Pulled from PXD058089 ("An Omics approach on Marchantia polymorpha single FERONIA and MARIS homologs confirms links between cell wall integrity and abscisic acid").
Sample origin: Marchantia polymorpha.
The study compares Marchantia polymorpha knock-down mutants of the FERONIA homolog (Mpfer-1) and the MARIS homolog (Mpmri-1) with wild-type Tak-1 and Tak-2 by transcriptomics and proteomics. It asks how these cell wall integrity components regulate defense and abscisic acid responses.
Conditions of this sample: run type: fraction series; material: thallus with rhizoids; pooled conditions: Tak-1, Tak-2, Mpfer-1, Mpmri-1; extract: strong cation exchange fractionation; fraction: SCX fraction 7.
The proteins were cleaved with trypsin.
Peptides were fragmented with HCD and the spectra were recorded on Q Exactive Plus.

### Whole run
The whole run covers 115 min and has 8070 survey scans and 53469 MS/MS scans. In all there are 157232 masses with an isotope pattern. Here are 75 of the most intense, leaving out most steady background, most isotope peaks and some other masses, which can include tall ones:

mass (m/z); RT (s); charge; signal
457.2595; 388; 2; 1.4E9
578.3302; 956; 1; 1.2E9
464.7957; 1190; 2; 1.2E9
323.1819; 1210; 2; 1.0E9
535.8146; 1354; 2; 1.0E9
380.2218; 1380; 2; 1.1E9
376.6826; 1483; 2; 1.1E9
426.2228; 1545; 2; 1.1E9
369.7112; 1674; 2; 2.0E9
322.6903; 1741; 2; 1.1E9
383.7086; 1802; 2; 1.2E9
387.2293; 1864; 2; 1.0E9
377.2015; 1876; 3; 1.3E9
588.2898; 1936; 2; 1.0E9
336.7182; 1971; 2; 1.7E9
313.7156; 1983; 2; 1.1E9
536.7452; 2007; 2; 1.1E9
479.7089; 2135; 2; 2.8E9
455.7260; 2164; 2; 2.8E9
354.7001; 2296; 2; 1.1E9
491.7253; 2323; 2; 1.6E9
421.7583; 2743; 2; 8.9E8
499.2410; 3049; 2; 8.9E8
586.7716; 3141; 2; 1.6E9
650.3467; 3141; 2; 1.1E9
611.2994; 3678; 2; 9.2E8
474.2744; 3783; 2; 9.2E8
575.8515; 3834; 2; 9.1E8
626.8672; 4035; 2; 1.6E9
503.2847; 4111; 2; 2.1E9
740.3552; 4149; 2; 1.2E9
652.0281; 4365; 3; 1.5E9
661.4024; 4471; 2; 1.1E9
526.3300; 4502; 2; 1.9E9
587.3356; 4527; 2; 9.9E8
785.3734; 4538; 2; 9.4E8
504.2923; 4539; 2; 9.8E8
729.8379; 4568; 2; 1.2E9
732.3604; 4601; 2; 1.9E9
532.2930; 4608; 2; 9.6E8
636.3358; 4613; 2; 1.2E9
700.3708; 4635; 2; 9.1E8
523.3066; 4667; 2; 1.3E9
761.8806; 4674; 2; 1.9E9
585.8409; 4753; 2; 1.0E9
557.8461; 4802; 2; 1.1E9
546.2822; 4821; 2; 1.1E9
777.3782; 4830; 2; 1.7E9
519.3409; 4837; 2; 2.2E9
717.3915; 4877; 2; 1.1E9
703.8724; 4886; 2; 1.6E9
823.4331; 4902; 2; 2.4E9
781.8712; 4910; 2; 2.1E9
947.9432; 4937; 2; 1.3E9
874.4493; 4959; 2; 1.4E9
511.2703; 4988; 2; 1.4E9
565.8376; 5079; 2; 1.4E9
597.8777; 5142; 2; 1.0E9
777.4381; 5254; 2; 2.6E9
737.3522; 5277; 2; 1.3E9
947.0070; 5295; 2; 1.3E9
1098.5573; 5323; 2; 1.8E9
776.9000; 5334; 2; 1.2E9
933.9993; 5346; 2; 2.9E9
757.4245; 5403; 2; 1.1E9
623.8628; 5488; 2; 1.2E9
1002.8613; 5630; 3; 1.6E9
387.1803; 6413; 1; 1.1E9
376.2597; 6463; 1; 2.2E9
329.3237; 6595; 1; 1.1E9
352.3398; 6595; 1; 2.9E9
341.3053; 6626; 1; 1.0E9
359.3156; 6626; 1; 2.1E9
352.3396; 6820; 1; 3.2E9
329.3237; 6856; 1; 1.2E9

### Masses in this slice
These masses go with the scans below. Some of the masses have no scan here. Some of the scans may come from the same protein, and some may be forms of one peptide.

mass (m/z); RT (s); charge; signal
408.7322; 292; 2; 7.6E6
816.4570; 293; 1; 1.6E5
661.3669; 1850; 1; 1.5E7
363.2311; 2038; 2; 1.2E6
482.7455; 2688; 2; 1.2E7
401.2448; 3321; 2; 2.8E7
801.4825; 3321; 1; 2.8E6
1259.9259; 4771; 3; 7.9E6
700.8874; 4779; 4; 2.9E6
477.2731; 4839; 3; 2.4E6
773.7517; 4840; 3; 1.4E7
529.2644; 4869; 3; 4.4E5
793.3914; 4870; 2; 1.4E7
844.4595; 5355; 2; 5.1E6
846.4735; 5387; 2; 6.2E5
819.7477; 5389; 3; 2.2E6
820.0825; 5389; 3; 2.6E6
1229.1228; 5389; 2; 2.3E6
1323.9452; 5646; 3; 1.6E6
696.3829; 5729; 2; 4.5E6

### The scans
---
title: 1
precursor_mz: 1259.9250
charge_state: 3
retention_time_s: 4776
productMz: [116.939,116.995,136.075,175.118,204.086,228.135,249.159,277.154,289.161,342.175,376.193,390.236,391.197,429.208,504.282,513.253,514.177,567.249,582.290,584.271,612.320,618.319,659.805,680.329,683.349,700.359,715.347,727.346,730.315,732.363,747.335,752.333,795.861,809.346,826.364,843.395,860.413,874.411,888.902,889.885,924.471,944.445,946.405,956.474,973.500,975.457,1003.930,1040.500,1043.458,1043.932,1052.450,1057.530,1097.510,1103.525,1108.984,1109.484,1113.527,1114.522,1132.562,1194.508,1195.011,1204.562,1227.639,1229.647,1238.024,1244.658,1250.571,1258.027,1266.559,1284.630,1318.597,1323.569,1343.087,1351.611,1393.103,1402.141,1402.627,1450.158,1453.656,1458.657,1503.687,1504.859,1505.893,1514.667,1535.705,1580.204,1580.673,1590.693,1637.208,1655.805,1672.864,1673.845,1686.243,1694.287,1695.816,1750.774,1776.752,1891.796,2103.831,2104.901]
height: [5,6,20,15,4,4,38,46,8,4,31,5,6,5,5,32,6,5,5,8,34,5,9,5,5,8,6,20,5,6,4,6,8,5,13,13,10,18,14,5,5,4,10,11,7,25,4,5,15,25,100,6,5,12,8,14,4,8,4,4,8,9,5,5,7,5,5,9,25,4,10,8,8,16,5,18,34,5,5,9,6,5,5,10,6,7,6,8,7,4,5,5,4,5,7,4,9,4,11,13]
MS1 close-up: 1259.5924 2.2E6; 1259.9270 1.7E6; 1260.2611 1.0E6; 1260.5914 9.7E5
Assignment: IYLNNNQLTGLGSGNIPDDGESGQNTQTFDVHSNR via the M+2 peak
Probability correct: 98%
Marked peaks: 136.075 is imm Y, 175.118 is y(1), 228.135 is LN internal, 249.159 is a(2), 277.154 is b(2), 289.161 is y(2), 342.175 is LNN internal, 376.193 is y(3), 390.236 is b(3), 391.197 is YLN internal, 504.282 is b(4), 513.253 is y(4), 514.177 is PDDGE internal, 612.320 is y(5), 618.319 is b(5), 659.805 is y(11)++, 715.347 is b(6)-NH3, 727.346 is y(6), 732.363 is b(6), 795.861 is y(14)++, 843.395 is b(7)-NH3, 860.413 is b(7), 874.411 is y(7), 888.902 is y(16)++, 946.405 is y(17)++, 956.474 is b(8)-NH3, 973.500 is b(8), 975.457 is y(8), 1003.930 is y(18)++, 1043.458 is y(19)-H2O++, 1043.932 is y(19)-NH3++, 1052.450 is y(19)++, 1057.530 is b(9)-NH3, 1103.525 is y(9), 1108.984 is y(20)++, 1109.484 is y(20)++ iso1, 1194.508 is y(22)++, 1195.011 is y(22)++ iso1, 1204.562 is y(10), 1227.639 is b(11)-NH3, 1238.024 is y(23)++, 1244.658 is b(11), 1258.027 is y(24)-NH3++, 1266.559 is y(24)++, 1318.597 is y(11), 1343.087 is y(26)-NH3++, 1351.611 is y(26)++, 1393.103 is y(27)-H2O++, 1402.141 is y(27)++, 1450.158 is y(28)-NH3++, 1458.657 is y(28)++, 1503.687 is y(13), 1672.864 is b(16), 1891.796 is y(17)

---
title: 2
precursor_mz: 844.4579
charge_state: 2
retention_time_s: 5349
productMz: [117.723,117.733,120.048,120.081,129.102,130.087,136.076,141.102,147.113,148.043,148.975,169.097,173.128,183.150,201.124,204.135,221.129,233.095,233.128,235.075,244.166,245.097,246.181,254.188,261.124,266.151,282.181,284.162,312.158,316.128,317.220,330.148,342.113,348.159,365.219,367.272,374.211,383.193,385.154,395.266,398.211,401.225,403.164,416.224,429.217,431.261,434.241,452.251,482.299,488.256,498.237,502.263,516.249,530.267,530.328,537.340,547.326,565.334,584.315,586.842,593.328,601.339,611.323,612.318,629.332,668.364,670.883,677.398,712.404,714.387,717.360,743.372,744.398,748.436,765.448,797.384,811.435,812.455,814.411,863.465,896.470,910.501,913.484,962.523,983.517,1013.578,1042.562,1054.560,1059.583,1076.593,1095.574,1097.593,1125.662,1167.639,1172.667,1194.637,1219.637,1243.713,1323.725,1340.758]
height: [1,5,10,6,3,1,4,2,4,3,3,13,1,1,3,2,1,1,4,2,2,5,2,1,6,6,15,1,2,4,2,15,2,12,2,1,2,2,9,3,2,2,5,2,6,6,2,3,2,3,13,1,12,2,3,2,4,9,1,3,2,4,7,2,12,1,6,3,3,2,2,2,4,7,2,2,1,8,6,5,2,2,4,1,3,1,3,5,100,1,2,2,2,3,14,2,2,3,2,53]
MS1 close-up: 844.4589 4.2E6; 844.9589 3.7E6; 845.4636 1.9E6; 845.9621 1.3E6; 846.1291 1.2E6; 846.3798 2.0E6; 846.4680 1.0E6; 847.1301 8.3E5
Assignment: LSM(ox)PALPVDAFVNAVK
Probability correct: 99%
Marked peaks: 120.081 is imm F, 129.102 is y(1)-H2O, 130.087 is y(1)-NH3, 141.102 is PA-CO internal, 147.113 is y(1), 169.097 is PA internal, 173.128 is a(2), 201.124 is b(2), 235.075 is SM(ox) internal, 245.097 is M(ox)P internal, 246.181 is y(2), 282.181 is PAL internal, 284.162 is b(3)-CH4SO, 312.158 is PVD internal, 317.220 is y(3), 330.148 is b(3)-H2O, 348.159 is b(3), 383.193 is PVDA internal, 403.164 is SM(ox)PA internal, 429.217 is M(ox)PAL internal, 431.261 is y(4), 452.251 is b(5)-CH4SO, 488.256 is a(5), 498.237 is b(5)-H2O, 516.249 is b(5), 530.328 is y(5), 565.334 is b(6)-CH4SO, 586.842 is y(11)++, 593.328 is PALPVD internal, 601.339 is a(6), 611.323 is b(6)-H2O, 629.332 is b(6), 670.883 is y(13)++, 677.398 is y(6), 712.404 is y(14)-CH4SO++, 744.398 is y(14)++, 748.436 is y(7), 812.455 is p-CH4SO++, 863.465 is y(8), 962.523 is y(9), 1042.562 is y(10)-NH3, 1059.583 is y(10), 1172.667 is y(11), 1243.713 is y(12), 1323.725 is y(13)-NH3, 1340.758 is y(13)
Likely co-fragmented peptide: EMPYIASMGIYVVSK, charge 2, m/z 844.43; its peaks: 765.448 is y(7), 983.517 is y(9), 1054.560 is y(10), 1167.639 is y(11)

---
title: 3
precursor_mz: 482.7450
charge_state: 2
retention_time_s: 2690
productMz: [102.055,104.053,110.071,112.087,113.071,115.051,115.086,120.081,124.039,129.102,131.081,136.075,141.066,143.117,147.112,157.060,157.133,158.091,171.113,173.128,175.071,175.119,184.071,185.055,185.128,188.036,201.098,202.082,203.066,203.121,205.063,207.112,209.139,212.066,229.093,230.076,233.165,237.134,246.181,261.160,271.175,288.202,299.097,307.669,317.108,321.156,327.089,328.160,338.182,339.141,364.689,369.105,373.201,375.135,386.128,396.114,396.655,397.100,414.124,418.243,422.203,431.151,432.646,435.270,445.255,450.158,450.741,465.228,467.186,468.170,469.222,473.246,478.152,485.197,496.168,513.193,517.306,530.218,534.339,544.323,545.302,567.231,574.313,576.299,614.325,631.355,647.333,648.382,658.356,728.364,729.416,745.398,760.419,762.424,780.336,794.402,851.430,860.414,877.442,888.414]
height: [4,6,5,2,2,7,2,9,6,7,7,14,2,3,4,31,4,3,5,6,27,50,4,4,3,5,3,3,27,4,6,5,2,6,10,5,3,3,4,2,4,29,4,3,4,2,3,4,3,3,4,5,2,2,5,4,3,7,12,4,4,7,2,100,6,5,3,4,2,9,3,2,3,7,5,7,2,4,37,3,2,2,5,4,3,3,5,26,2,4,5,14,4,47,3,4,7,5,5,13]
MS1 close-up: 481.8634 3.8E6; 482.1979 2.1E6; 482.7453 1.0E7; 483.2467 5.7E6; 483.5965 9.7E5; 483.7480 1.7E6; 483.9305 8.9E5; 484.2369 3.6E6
Assignment: SDNNVFLR
Probability correct: 99%
Marked peaks: 112.087 is imm R-NH3, 120.081 is imm F, 158.091 is y(1)-NH3, 175.071 is a(2), 175.119 is y(1), 185.055 is b(2)-H2O, 201.098 is NN-CO internal, 202.082 is DN-CO internal, 203.066 is b(2), 229.093 is NN internal, 230.076 is DN internal, 233.165 is FL-CO internal, 261.160 is FL internal, 271.175 is y(2)-NH3, 288.202 is y(2), 299.097 is b(3)-H2O, 317.108 is b(3), 328.160 is NNV internal, 373.201 is y(6)-NH3++, 414.124 is b(4)-NH3, 418.243 is y(3)-NH3, 431.151 is b(4), 435.270 is y(3), 513.193 is b(5)-NH3, 530.218 is b(5), 534.339 is y(4), 631.355 is y(5)-NH3, 648.382 is y(5), 745.398 is y(6)-NH3, 762.424 is y(6), 877.442 is y(7)

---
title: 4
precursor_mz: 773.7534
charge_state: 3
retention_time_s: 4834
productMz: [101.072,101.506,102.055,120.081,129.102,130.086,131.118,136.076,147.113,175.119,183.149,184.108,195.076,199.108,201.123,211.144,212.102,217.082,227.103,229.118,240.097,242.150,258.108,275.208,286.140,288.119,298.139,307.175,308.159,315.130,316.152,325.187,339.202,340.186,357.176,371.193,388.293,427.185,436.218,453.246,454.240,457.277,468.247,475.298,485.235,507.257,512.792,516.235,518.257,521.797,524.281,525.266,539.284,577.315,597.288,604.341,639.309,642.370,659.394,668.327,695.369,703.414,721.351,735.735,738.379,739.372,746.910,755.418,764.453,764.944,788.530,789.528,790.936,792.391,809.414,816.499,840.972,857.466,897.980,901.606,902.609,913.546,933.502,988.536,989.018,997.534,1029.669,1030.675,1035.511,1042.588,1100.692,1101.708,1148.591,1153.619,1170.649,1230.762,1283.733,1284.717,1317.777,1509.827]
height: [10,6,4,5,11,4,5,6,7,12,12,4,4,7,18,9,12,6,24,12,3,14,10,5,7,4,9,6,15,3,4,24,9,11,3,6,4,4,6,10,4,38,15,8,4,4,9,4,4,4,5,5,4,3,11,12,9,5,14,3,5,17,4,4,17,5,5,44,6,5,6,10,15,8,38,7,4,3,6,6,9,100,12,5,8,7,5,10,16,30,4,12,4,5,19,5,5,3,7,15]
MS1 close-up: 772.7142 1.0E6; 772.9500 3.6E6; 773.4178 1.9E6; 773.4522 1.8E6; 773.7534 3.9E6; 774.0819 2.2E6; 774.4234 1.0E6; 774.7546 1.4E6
Assignment: NPLQADVAPELQEPIVEATKR via the M+1 peak
Probability correct: 99%
Marked peaks: 101.072 is imm Q, 102.055 is imm E, 175.119 is y(1), 183.149 is PL-CO internal, 184.108 is a(2), 195.076 is b(2)-NH3, 199.108 is PE-CO internal, 201.123 is VE-CO internal, 211.144 is PL internal, 212.102 is b(2), 227.103 is PE internal, 229.118 is VE internal, 240.097 is QE-H2O internal, 242.150 is LQ internal, 258.108 is QE internal, 286.140 is ADV internal, 298.139 is APE internal, 307.175 is b(3)-H2O, 308.159 is b(3)-NH3, 315.130 is QAD internal, 325.187 is b(3), 339.202 is PLQ internal, 340.186 is PEL internal, 357.176 is ADVA internal, 371.193 is ELQ internal, 436.218 is b(4)-NH3, 453.246 is b(4), 457.277 is y(8)++, 468.247 is PELQ internal, 475.298 is y(4), 507.257 is b(5)-NH3, 512.792 is y(9)-H2O++, 521.797 is y(9)++, 524.281 is b(5), 525.266 is PLQAD internal, 577.315 is y(10)-NH3++, 597.288 is PELQE internal, 604.341 is y(5), 639.309 is b(6), 642.370 is y(11)++, 703.414 is y(6), 721.351 is b(7)-NH3, 738.379 is b(7), 746.910 is y(13)-NH3++, 755.418 is y(13)++, 790.936 is y(14)++, 792.391 is b(8)-NH3, 809.414 is b(8), 816.499 is y(7), 897.980 is y(16)++, 913.546 is y(8), 933.502 is y(17)++, 989.018 is y(18)-NH3++, 997.534 is y(18)++, 1035.511 is b(10), 1042.588 is y(9), 1148.591 is b(11), 1153.619 is y(10)-NH3, 1170.649 is y(10), 1283.733 is y(11), 1509.827 is y(13)

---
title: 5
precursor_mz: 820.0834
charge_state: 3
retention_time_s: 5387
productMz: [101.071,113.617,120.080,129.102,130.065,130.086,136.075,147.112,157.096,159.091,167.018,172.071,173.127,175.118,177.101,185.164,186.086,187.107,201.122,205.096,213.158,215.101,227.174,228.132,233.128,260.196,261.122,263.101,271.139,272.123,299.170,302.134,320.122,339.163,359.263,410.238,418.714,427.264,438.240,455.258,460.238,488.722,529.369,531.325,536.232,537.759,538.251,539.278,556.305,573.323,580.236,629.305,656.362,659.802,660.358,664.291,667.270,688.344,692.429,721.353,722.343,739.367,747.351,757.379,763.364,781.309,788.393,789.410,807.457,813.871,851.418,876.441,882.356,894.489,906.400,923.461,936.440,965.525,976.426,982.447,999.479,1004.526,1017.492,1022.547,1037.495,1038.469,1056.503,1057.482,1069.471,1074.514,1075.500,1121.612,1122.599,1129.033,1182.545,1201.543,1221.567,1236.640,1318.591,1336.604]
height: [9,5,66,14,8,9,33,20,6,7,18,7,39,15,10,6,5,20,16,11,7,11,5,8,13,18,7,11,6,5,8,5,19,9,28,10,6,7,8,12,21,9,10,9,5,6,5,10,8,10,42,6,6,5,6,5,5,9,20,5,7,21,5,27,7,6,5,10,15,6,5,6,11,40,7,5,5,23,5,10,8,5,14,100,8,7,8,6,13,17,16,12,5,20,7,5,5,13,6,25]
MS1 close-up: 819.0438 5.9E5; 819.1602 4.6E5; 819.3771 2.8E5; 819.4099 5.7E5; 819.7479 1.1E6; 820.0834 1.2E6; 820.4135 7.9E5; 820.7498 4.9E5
Assignment: QGLGVTGGSPYGFDVGASDYGIVLK via the M+1 peak
Probability correct: 99%
Marked peaks: 101.071 is a(1), 120.080 is imm F, 129.102 is y(1)-H2O, 130.086 is y(1)-NH3, 136.075 is imm Y, 147.112 is y(1), 157.096 is GV internal, 173.127 is VT-CO internal, 177.101 is GF-CO internal, 185.164 is IV-CO internal, 186.086 is b(2), 187.107 is DV-CO internal, 201.122 is VT internal, 205.096 is GF internal, 213.158 is IV internal, 215.101 is DV internal, 228.132 is GLG internal, 233.128 is PY-CO internal, 260.196 is y(2), 261.122 is PY internal, 263.101 is FD internal, 272.123 is DVG internal, 299.170 is b(3), 320.122 is GFD internal, 339.163 is b(4)-NH3, 359.263 is y(3), 427.264 is a(5), 455.258 is b(5), 529.369 is y(5), 539.278 is b(6)-NH3, 556.305 is b(6), 580.236 is PYGFD internal, 692.429 is y(6), 739.367 is b(9)-H2O, 757.379 is b(9), 807.457 is y(7), 894.489 is y(8), 965.525 is y(9), 999.479 is b(11)-H2O, 1004.526 is y(10)-H2O, 1017.492 is b(11), 1022.547 is y(10), 1056.503 is b(12)-H2O, 1057.482 is b(12)-NH3, 1074.514 is b(12), 1121.612 is y(11), 1236.640 is y(12), 1318.591 is b(14)-H2O, 1336.604 is b(14)

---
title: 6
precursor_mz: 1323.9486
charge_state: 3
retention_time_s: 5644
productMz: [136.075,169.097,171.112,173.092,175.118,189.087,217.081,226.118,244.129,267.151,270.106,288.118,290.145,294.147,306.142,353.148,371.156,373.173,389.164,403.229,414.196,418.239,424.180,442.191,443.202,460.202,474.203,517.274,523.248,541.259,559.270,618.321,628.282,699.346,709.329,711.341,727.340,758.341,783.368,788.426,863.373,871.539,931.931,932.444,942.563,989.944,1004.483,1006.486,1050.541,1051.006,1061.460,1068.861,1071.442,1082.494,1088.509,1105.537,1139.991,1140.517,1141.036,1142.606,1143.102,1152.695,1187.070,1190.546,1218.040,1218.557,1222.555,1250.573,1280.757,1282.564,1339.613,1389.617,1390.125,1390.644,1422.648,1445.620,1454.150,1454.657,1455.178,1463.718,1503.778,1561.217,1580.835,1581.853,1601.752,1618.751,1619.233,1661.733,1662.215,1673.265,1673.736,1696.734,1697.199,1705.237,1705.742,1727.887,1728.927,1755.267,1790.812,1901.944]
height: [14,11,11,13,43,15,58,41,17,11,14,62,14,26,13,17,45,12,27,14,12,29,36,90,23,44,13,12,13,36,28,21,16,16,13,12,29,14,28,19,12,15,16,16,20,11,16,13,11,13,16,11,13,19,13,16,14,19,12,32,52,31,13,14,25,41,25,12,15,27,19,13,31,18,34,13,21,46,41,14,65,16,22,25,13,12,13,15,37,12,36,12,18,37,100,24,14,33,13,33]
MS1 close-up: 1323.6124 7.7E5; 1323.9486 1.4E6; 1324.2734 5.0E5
Assignment: SEATAVSSDNVETLEGVDWDN(deam)FGFGLRPTDAMYVM(ox)K via the M+1 peak
Probability correct: 80%
Lower-ranked matches: SEATAVSSDNVETLEGVDWDNFGFGLRPTDAMYVM(ox)K via the M+2 peak (10%)
Marked peaks, assuming the first: 136.075 is imm Y, 189.087 is a(2), 217.081 is b(2), 226.118 is ATA-H2O internal, 244.129 is ATA internal, 270.106 is b(3)-H2O, 288.118 is b(3), 294.147 is y(2), 371.156 is b(4)-H2O, 373.173 is EATA internal, 389.164 is b(4), 442.191 is b(5)-H2O, 460.202 is b(5), 541.259 is b(6)-H2O, 559.270 is b(6), 628.282 is b(7)-H2O, 699.346 is y(12)++, 932.444 is y(16)++, 989.944 is y(17)++, 1061.460 is b(11), 1140.517 is y(19)++, 1218.557 is y(21)++, 1339.613 is y(23)++, 1390.125 is y(24)++, 1422.648 is y(25)-CH4SO++, 1454.657 is y(25)++, 1561.217 is y(27)++, 1601.752 is y(14), 1618.751 is y(28)++, 1662.215 is y(29)++, 1696.734 is y(30)-H2O++, 1705.742 is y(30)++, 1755.267 is y(31)++, 1790.812 is y(32)++

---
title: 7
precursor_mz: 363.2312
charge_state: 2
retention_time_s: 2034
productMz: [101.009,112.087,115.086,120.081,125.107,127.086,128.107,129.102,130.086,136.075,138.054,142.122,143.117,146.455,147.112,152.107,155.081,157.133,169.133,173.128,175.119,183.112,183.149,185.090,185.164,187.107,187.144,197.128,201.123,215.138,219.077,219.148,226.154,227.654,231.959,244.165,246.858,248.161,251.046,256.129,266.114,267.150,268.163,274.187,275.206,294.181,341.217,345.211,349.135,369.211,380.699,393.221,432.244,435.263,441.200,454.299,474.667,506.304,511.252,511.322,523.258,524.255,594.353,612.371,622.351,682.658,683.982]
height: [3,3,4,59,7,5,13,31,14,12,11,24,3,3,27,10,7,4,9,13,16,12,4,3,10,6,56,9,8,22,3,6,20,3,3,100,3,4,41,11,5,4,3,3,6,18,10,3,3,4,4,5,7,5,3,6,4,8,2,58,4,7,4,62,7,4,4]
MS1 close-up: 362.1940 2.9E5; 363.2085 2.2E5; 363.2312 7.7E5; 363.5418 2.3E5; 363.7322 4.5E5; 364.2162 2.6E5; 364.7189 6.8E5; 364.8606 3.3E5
Assignment: LTGPLPK
Probability correct: 85%
Lower-ranked matches: LTGPIPK (10%)
Marked peaks, assuming the first: 127.086 is GP-CO internal, 129.102 is y(1)-H2O, 130.086 is y(1)-NH3, 147.112 is y(1), 155.081 is GP internal, 187.144 is a(2), 197.128 is b(2)-H2O, 215.138 is b(2), 226.154 is y(2)-H2O, 227.654 is y(4)++, 244.165 is y(2), 256.129 is TGP internal, 268.163 is GPL internal, 341.217 is a(4), 369.211 is b(4), 454.299 is y(4), 511.322 is y(5), 594.353 is y(6)-H2O, 612.371 is y(6)

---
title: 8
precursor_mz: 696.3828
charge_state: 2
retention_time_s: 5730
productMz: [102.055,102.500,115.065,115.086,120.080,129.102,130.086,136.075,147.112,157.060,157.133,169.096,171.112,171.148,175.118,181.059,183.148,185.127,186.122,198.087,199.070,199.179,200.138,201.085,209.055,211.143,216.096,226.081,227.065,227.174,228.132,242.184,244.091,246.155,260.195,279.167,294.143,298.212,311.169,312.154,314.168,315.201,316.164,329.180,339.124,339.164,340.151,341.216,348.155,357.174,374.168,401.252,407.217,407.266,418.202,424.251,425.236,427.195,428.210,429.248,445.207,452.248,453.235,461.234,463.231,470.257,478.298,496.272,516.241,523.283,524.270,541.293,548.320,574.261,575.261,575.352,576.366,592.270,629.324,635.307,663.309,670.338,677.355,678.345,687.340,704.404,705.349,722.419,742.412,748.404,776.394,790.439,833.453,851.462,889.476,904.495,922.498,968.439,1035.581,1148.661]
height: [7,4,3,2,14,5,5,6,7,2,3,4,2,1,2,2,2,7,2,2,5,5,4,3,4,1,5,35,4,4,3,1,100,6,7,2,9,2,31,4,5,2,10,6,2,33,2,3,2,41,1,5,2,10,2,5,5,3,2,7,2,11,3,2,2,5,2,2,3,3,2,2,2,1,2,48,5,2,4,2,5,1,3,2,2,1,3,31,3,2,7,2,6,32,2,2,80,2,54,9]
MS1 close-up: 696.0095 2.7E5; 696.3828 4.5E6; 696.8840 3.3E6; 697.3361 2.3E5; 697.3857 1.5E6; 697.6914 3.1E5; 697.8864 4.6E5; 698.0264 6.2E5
Assignment: ENILAEFPAFLK
Probability correct: 99%
Marked peaks: 102.055 is a(1), 120.080 is imm F, 129.102 is y(1)-H2O, 130.086 is y(1)-NH3, 147.112 is y(1), 157.133 is LA-CO internal, 169.096 is PA internal, 185.127 is LA internal, 199.179 is IL-CO internal, 200.138 is NI-CO internal, 201.085 is AE internal, 216.096 is a(2), 226.081 is b(2)-H2O, 227.065 is b(2)-NH3, 227.174 is IL internal, 228.132 is NI internal, 242.184 is y(2)-H2O, 244.091 is b(2), 260.195 is y(2), 298.212 is ILA internal, 314.168 is LAE internal, 316.164 is FPA internal, 329.180 is a(3), 339.164 is b(3)-H2O, 340.151 is b(3)-NH3, 341.216 is NIL internal, 348.155 is AEF internal, 357.174 is b(3), 374.168 is EFP internal, 407.266 is y(3), 429.248 is PAFL internal, 445.207 is AEFP internal, 452.248 is b(4)-H2O, 453.235 is b(4)-NH3, 461.234 is LAEF internal, 463.231 is FPAF internal, 470.257 is b(4), 478.298 is y(4), 523.283 is b(5)-H2O, 524.270 is b(5)-NH3, 541.293 is b(5), 575.352 is y(5), 670.338 is b(6), 722.419 is y(6), 833.453 is y(7)-H2O, 851.462 is y(7), 904.495 is y(8)-H2O, 922.498 is y(8), 1035.581 is y(9), 1148.661 is y(10)

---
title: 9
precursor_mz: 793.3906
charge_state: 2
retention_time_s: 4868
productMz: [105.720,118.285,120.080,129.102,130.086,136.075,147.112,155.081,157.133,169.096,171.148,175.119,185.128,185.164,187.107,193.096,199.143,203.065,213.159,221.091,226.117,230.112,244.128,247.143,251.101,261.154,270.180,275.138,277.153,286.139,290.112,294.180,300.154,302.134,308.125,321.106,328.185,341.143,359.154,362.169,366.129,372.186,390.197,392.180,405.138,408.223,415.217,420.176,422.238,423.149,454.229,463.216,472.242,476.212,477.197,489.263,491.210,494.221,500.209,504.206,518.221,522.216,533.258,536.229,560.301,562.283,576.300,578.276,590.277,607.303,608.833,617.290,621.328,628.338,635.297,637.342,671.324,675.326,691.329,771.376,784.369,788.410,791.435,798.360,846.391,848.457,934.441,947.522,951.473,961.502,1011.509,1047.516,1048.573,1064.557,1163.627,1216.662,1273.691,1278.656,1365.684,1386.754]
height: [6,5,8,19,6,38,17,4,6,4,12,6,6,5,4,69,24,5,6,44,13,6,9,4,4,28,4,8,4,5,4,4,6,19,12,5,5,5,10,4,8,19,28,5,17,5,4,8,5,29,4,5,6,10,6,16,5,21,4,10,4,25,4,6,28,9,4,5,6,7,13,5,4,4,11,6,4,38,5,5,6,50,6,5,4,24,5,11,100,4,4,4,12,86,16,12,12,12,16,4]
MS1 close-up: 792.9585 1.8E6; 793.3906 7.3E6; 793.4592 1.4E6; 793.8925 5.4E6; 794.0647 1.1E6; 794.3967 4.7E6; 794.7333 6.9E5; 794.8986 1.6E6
Assignment: GYSDVLYLDAVENK
Probability correct: 99%
Marked peaks: 129.102 is y(1)-H2O, 130.086 is y(1)-NH3, 136.075 is imm Y, 147.112 is y(1), 185.164 is VL-CO internal, 193.096 is a(2), 203.065 is SD internal, 213.159 is VL internal, 221.091 is b(2), 244.128 is y(2)-NH3, 251.101 is YS internal, 261.154 is y(2), 277.153 is LY internal, 286.139 is DAV internal, 290.112 is b(3)-H2O, 300.154 is LDA internal, 302.134 is SDV internal, 308.125 is b(3), 328.185 is DVL internal, 366.129 is YSD internal, 372.186 is y(3)-H2O, 390.197 is y(3), 392.180 is YLD internal, 405.138 is b(4)-H2O, 415.217 is SDVL internal, 423.149 is b(4), 463.216 is YLDA internal, 472.242 is y(4)-NH3, 489.263 is y(4), 494.221 is a(5), 504.206 is b(5)-H2O, 522.216 is b(5), 560.301 is y(5), 607.303 is a(6), 617.290 is b(6)-H2O, 635.297 is b(6), 675.326 is y(6), 788.410 is y(7), 798.360 is b(7), 934.441 is y(8)-NH3, 951.473 is y(8), 1064.557 is y(9), 1163.627 is y(10), 1278.656 is y(11), 1365.684 is y(12)

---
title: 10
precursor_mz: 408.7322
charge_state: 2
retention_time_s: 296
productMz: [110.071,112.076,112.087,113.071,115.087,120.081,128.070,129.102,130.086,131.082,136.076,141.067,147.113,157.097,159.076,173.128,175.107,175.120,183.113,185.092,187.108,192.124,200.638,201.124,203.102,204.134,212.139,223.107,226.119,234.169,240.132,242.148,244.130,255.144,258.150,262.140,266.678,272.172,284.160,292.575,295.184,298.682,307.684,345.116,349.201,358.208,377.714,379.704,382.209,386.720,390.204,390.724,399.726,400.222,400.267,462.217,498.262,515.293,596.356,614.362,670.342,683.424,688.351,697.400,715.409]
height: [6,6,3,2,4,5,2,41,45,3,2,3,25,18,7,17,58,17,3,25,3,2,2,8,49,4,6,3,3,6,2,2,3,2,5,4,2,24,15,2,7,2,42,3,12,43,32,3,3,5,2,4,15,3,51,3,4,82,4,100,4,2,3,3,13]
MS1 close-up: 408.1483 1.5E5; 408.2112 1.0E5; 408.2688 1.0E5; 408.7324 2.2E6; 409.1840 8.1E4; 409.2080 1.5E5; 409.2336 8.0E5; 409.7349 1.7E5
Assignment: TTVDKPR
Probability correct: 99%
Marked peaks: 112.087 is imm R-NH3, 173.128 is TV-CO internal, 175.107 is a(2), 175.120 is y(1), 183.113 is TV-H2O internal, 185.092 is b(2)-H2O, 201.124 is TV internal, 203.102 is b(2), 244.130 is DK internal, 255.144 is y(2)-NH3, 258.150 is y(4)++, 272.172 is y(2), 284.160 is b(3)-H2O, 298.682 is y(5)-H2O++, 307.684 is y(5)++, 349.201 is y(6)-H2O++, 358.208 is y(6)++, 399.726 is p-H2O++, 400.222 is p-NH3++, 400.267 is y(3), 498.262 is y(4)-NH3, 515.293 is y(4), 596.356 is y(5)-H2O, 614.362 is y(5), 697.400 is y(6)-H2O, 715.409 is y(6)

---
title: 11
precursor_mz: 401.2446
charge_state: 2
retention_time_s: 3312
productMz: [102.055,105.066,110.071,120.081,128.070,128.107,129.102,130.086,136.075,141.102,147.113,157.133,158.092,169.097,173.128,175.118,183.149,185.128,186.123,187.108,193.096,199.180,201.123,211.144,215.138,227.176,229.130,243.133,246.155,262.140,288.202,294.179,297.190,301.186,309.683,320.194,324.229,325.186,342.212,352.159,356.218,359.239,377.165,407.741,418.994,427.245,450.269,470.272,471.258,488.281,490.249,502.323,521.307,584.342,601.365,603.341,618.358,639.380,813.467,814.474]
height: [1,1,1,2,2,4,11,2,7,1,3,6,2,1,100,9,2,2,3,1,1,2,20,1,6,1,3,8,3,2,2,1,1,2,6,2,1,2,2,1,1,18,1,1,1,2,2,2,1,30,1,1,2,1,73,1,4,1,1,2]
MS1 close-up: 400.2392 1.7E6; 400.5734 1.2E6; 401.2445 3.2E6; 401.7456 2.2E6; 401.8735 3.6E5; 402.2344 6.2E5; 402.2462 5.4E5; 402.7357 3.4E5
Assignment: SIIELAR
Probability correct: 99%
Marked peaks: 102.055 is imm E, 157.133 is LA-CO internal, 158.092 is y(1)-NH3, 173.128 is a(2), 175.118 is y(1), 185.128 is LA internal, 199.180 is II-CO internal, 201.123 is b(2), 215.138 is IE-CO internal, 227.176 is II internal, 229.130 is y(2)-NH3, 243.133 is IE internal, 246.155 is y(2), 301.186 is y(5)++, 342.212 is y(3)-NH3, 356.218 is IIE internal, 359.239 is y(3), 470.272 is y(4)-H2O, 471.258 is y(4)-NH3, 488.281 is y(4), 584.342 is y(5)-NH3, 601.365 is y(5)

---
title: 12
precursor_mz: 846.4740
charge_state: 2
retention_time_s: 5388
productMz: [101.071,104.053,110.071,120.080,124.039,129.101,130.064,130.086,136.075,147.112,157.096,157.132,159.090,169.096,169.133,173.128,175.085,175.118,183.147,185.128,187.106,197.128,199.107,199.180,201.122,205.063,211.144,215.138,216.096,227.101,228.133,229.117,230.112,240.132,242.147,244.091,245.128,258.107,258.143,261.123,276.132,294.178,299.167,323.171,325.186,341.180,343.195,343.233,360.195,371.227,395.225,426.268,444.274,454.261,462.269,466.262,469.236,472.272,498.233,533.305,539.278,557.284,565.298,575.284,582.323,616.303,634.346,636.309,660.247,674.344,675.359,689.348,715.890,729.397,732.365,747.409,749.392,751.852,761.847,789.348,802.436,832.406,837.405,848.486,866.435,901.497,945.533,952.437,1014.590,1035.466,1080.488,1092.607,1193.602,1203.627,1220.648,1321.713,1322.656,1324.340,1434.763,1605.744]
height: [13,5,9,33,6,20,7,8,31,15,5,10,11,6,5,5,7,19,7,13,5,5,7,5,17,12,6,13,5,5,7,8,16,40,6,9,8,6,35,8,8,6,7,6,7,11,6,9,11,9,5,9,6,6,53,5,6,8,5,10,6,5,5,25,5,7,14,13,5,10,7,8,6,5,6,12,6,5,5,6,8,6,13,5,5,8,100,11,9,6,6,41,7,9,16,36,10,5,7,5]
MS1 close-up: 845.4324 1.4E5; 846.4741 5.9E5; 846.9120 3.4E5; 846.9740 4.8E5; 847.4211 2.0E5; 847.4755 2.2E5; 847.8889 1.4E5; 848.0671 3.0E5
Assignment: GSIITQFPTITAPFAK
Probability correct: 99%
Marked peaks: 101.071 is imm Q, 120.080 is imm F, 129.101 is y(1)-H2O, 130.086 is y(1)-NH3, 147.112 is y(1), 169.096 is AP internal, 197.128 is IT-H2O internal, 199.107 is PT internal, 201.122 is y(2)-NH3, 215.138 is IT internal, 230.112 is TQ internal, 240.132 is b(3)-H2O, 245.128 is FP internal, 258.143 is b(3), 276.132 is QF internal, 325.186 is ITQ-H2O internal, 343.195 is ITQ internal, 343.233 is a(4), 371.227 is b(4), 454.261 is b(5)-H2O, 462.269 is y(4), 472.272 is b(5), 533.305 is y(5), 582.323 is b(6)-H2O, 634.346 is y(6), 729.397 is b(7)-H2O, 747.409 is b(7), 848.486 is y(8), 945.533 is y(9), 1092.607 is y(10), 1203.627 is y(11)-NH3, 1220.648 is y(11), 1321.713 is y(12), 1434.763 is y(13)

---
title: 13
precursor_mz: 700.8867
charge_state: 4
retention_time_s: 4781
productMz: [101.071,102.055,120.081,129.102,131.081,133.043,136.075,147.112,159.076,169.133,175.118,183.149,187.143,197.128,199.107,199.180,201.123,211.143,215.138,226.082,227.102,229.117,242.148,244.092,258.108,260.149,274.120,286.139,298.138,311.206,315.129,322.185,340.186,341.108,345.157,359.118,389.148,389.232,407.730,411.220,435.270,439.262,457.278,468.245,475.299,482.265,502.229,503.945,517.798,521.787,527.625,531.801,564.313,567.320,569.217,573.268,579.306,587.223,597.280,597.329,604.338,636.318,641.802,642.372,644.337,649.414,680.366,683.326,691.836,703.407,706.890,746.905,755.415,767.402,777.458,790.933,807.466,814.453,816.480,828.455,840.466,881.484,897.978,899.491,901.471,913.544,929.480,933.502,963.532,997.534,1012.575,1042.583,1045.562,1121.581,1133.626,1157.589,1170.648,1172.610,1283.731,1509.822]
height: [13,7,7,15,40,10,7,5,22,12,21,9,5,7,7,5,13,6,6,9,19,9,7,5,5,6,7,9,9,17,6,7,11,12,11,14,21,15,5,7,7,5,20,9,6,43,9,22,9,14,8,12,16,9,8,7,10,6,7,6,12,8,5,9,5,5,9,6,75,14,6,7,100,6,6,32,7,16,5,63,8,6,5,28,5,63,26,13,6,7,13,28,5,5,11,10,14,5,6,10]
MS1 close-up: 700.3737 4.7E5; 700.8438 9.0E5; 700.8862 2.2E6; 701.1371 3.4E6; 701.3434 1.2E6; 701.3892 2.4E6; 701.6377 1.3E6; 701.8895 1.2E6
Assignment: SAPVKNPLQADVAPELQEPIVEATKR
Probability correct: 99%
Marked peaks: 101.071 is imm Q, 102.055 is imm E, 131.081 is a(2), 159.076 is b(2), 175.118 is y(1), 242.148 is b(5)++, 286.139 is ADV internal, 298.138 is APE internal, 315.129 is QAD internal, 340.186 is PEL internal, 411.220 is APEL internal, 439.262 is PVKN internal, 457.278 is y(8)++, 468.245 is PELQ internal, 475.299 is y(4), 503.945 is y(13)+++, 527.625 is y(14)+++, 597.329 is b(6), 604.338 is y(5), 642.372 is y(11)++, 703.407 is y(6), 706.890 is y(12)++, 746.905 is y(13)-NH3++, 755.415 is y(13)++, 790.933 is y(14)++, 807.466 is b(8), 816.480 is y(7), 840.466 is y(15)++, 881.484 is y(24)+++, 897.978 is y(16)++, 913.544 is y(8), 933.502 is y(17)++, 997.534 is y(18)++, 1042.583 is y(9), 1045.562 is y(19)-NH3++, 1121.581 is b(11), 1170.648 is y(10), 1283.731 is y(11), 1509.822 is y(13)

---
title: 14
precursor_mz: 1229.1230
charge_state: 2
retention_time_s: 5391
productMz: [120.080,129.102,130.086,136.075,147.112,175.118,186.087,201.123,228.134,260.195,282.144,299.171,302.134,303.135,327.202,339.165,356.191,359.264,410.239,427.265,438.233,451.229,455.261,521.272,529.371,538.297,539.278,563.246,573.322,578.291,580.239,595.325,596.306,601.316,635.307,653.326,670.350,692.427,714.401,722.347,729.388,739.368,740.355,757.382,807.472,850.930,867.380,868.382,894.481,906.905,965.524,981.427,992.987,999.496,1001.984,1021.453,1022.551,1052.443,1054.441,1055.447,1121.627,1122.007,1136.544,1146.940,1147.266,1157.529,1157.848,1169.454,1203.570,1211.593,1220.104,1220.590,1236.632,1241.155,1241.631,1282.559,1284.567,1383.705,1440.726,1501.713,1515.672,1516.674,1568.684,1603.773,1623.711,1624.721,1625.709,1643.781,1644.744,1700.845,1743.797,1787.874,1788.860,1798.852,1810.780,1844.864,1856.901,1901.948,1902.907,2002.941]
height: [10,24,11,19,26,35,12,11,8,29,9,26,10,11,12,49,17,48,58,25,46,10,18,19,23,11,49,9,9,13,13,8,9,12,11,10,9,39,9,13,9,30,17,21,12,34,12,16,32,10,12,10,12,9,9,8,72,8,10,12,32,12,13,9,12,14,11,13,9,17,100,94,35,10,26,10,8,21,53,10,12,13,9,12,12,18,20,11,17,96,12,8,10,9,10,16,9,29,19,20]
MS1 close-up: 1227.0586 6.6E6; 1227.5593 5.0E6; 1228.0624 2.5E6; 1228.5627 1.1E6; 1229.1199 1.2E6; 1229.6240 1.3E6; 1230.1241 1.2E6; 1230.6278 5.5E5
Assignment: QGLGVTGGSPYGFDVGASDYGIVLK
Probability correct: 99%
Marked peaks: 120.080 is imm F, 129.102 is y(1)-H2O, 130.086 is y(1)-NH3, 136.075 is imm Y, 147.112 is y(1), 186.087 is b(2), 201.123 is VT internal, 228.134 is GLG internal, 260.195 is y(2), 282.144 is b(3)-NH3, 299.171 is b(3), 327.202 is GLGV internal, 339.165 is b(4)-NH3, 356.191 is b(4), 359.264 is y(3), 427.265 is a(5), 438.233 is b(5)-NH3, 455.261 is b(5), 529.371 is y(5), 538.297 is b(6)-H2O, 539.278 is b(6)-NH3, 580.239 is PYGFD internal, 595.325 is b(7)-H2O, 596.306 is b(7)-NH3, 653.326 is b(8)-NH3, 670.350 is b(8), 692.427 is y(6), 729.388 is a(9), 739.368 is b(9)-H2O, 740.355 is b(9)-NH3, 757.382 is b(9), 807.472 is y(7), 850.930 is y(16)++, 894.481 is y(8), 965.524 is y(9), 992.987 is y(20)-H2O++, 999.496 is b(11)-H2O, 1001.984 is y(20)++, 1022.551 is y(10), 1121.627 is y(11), 1203.570 is b(13)-H2O, 1220.104 is p-H2O++, 1220.590 is p-NH3++, 1236.632 is y(12), 1383.705 is y(13), 1440.726 is y(14), 1603.773 is y(15), 1700.845 is y(16), 1787.874 is y(17), 1901.948 is y(19), 2002.941 is y(20)

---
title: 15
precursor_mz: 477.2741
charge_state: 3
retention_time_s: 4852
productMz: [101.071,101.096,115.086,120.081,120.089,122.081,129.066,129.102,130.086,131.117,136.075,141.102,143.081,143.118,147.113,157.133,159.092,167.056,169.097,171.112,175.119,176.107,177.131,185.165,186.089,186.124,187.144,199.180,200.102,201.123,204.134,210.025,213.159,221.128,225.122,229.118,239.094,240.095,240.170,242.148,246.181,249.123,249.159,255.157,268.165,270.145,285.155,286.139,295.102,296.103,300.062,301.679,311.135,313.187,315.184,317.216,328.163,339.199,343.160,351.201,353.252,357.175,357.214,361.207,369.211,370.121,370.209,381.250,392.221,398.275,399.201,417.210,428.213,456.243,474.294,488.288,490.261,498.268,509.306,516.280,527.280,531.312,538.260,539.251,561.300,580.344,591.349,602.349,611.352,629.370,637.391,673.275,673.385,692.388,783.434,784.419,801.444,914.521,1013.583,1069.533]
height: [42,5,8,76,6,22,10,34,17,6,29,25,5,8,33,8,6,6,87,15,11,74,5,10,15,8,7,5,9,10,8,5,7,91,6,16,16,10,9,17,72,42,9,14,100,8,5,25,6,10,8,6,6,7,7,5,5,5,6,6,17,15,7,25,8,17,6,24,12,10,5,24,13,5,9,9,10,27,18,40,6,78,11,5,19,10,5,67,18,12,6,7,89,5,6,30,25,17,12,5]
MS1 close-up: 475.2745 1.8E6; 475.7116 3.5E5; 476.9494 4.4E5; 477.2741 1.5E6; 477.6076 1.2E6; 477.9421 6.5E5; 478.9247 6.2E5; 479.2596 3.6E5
Assignment: FTPAVIQAAGLDVK
Probability correct: 99%
Marked peaks: 101.071 is imm Q, 115.086 is AA-CO internal, 120.081 is imm F, 129.066 is AG internal, 129.102 is y(1)-H2O, 130.086 is y(1)-NH3, 141.102 is PA-CO internal, 143.081 is AA internal, 143.118 is AV-CO internal, 147.113 is y(1), 169.097 is PA internal, 171.112 is AV internal, 185.165 is VI-CO internal, 200.102 is QA internal, 201.123 is LD-CO internal, 213.159 is VI internal, 221.128 is a(2), 229.118 is LD internal, 242.148 is IQ internal, 246.181 is y(2), 249.123 is b(2), 268.165 is PAV internal, 270.145 is TPA internal, 286.139 is GLD internal, 301.679 is y(6)++, 313.187 is IQA internal, 328.163 is b(3)-H2O, 357.175 is AGLD internal, 361.207 is y(3), 369.211 is TPAV internal, 381.250 is PAVI internal, 392.221 is y(8)-H2O++, 399.201 is b(4)-H2O, 417.210 is b(4), 474.294 is y(4), 488.288 is a(5), 498.268 is b(5)-H2O, 509.306 is PAVIQ internal, 516.280 is b(5), 531.312 is y(5), 580.344 is PAVIQA internal, 591.349 is y(12)++, 602.349 is y(6), 611.352 is b(6)-H2O, 629.370 is b(6), 673.385 is y(7), 783.434 is y(8)-H2O, 784.419 is y(8)-NH3, 801.444 is y(8), 914.521 is y(9)

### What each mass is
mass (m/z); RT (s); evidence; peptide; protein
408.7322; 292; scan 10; TTVDKPR; SUI1 domain-containing protein (A0A2R6WVD0)
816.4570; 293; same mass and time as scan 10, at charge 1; TTVDKPR; SUI1 domain-containing protein (A0A2R6WVD0)
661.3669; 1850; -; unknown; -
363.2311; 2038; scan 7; LTGPLPK; Leucine-rich repeat-containing N-terminal plant-type domain-containing protein (A0A176WNX8)
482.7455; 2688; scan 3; SDNNVFLR; Leucine-rich repeat-containing N-terminal plant-type domain-containing protein (A0A176WNX8)
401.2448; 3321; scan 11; SIIELAR; Branched-chain-amino-acid aminotransferase (A0A176VQ00)
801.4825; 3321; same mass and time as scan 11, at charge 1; SIIELAR; Branched-chain-amino-acid aminotransferase (A0A176VQ00)
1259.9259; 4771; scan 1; IYLNNNQLTGLGSGNIPDDGESGQNTQTFDVHSNR via the M+2 peak; Leucine-rich repeat-containing N-terminal plant-type domain-containing protein (A0A176WNX8)
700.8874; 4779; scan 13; SAPVKNPLQADVAPELQEPIVEATKR; SUI1 domain-containing protein (A0A2R6WVD0)
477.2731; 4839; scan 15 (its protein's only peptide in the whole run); FTPAVIQAAGLDVK; Sugar phosphate transporter domain-containing protein (A0A2R6WJS8) (rests on one peptide)
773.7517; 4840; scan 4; NPLQADVAPELQEPIVEATKR via the M+1 peak; SUI1 domain-containing protein (A0A2R6WVD0)
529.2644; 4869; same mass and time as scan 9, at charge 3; GYSDVLYLDAVENK; Branched-chain-amino-acid aminotransferase (A0A176VQ00)
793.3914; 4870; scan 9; GYSDVLYLDAVENK; Branched-chain-amino-acid aminotransferase (A0A176VQ00)
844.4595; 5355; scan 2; LSM(ox)PALPVDAFVNAVK; Branched-chain-amino-acid aminotransferase (A0A176VQ00)
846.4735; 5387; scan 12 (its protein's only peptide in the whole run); GSIITQFPTITAPFAK; Uncharacterized protein (A0A176WKU8) (rests on one peptide)
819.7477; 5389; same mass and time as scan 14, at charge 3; QGLGVTGGSPYGFDVGASDYGIVLK; peptidylprolyl isomerase (A0A176WJQ1)
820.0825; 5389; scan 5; QGLGVTGGSPYGFDVGASDYGIVLK via the M+1 peak; peptidylprolyl isomerase (A0A176WJQ1)
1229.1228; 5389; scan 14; QGLGVTGGSPYGFDVGASDYGIVLK; peptidylprolyl isomerase (A0A176WJQ1)
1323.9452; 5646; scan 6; SEATAVSSDNVETLEGVDWDN(deam)FGFGLRPTDAMYVM(ox)K via the M+1 peak (uncertain); Branched-chain-amino-acid aminotransferase (A0A176VQ00)
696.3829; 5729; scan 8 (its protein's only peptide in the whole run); ENILAEFPAFLK; N-alpha-acetyltransferase 40 (A0A176WBC7) (rests on one peptide)

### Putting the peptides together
- Scans 1, 3 and 7: 3 peptides of Leucine-rich repeat-containing N-terminal plant-type domain-containing protein (AXG93_3235s1060, A0A176WNX8). These scans cover residues 409-415, 474-508 and 632-639 of its 919 residues.
- Scans 2, 6, 9 and 11: 4 peptides of Branched-chain-amino-acid aminotransferase (AXG93_3719s1140, A0A176VQ00). These scans cover residues 88-123, 189-204, 302-315 and 350-356 of its 437 residues.
- Scans 4, 10 and 13: 3 peptides of SUI1 domain-containing protein (MARPO_0055s0060, A0A2R6WVD0). These scans cover residues 67-73 and 84-109 of its 177 residues.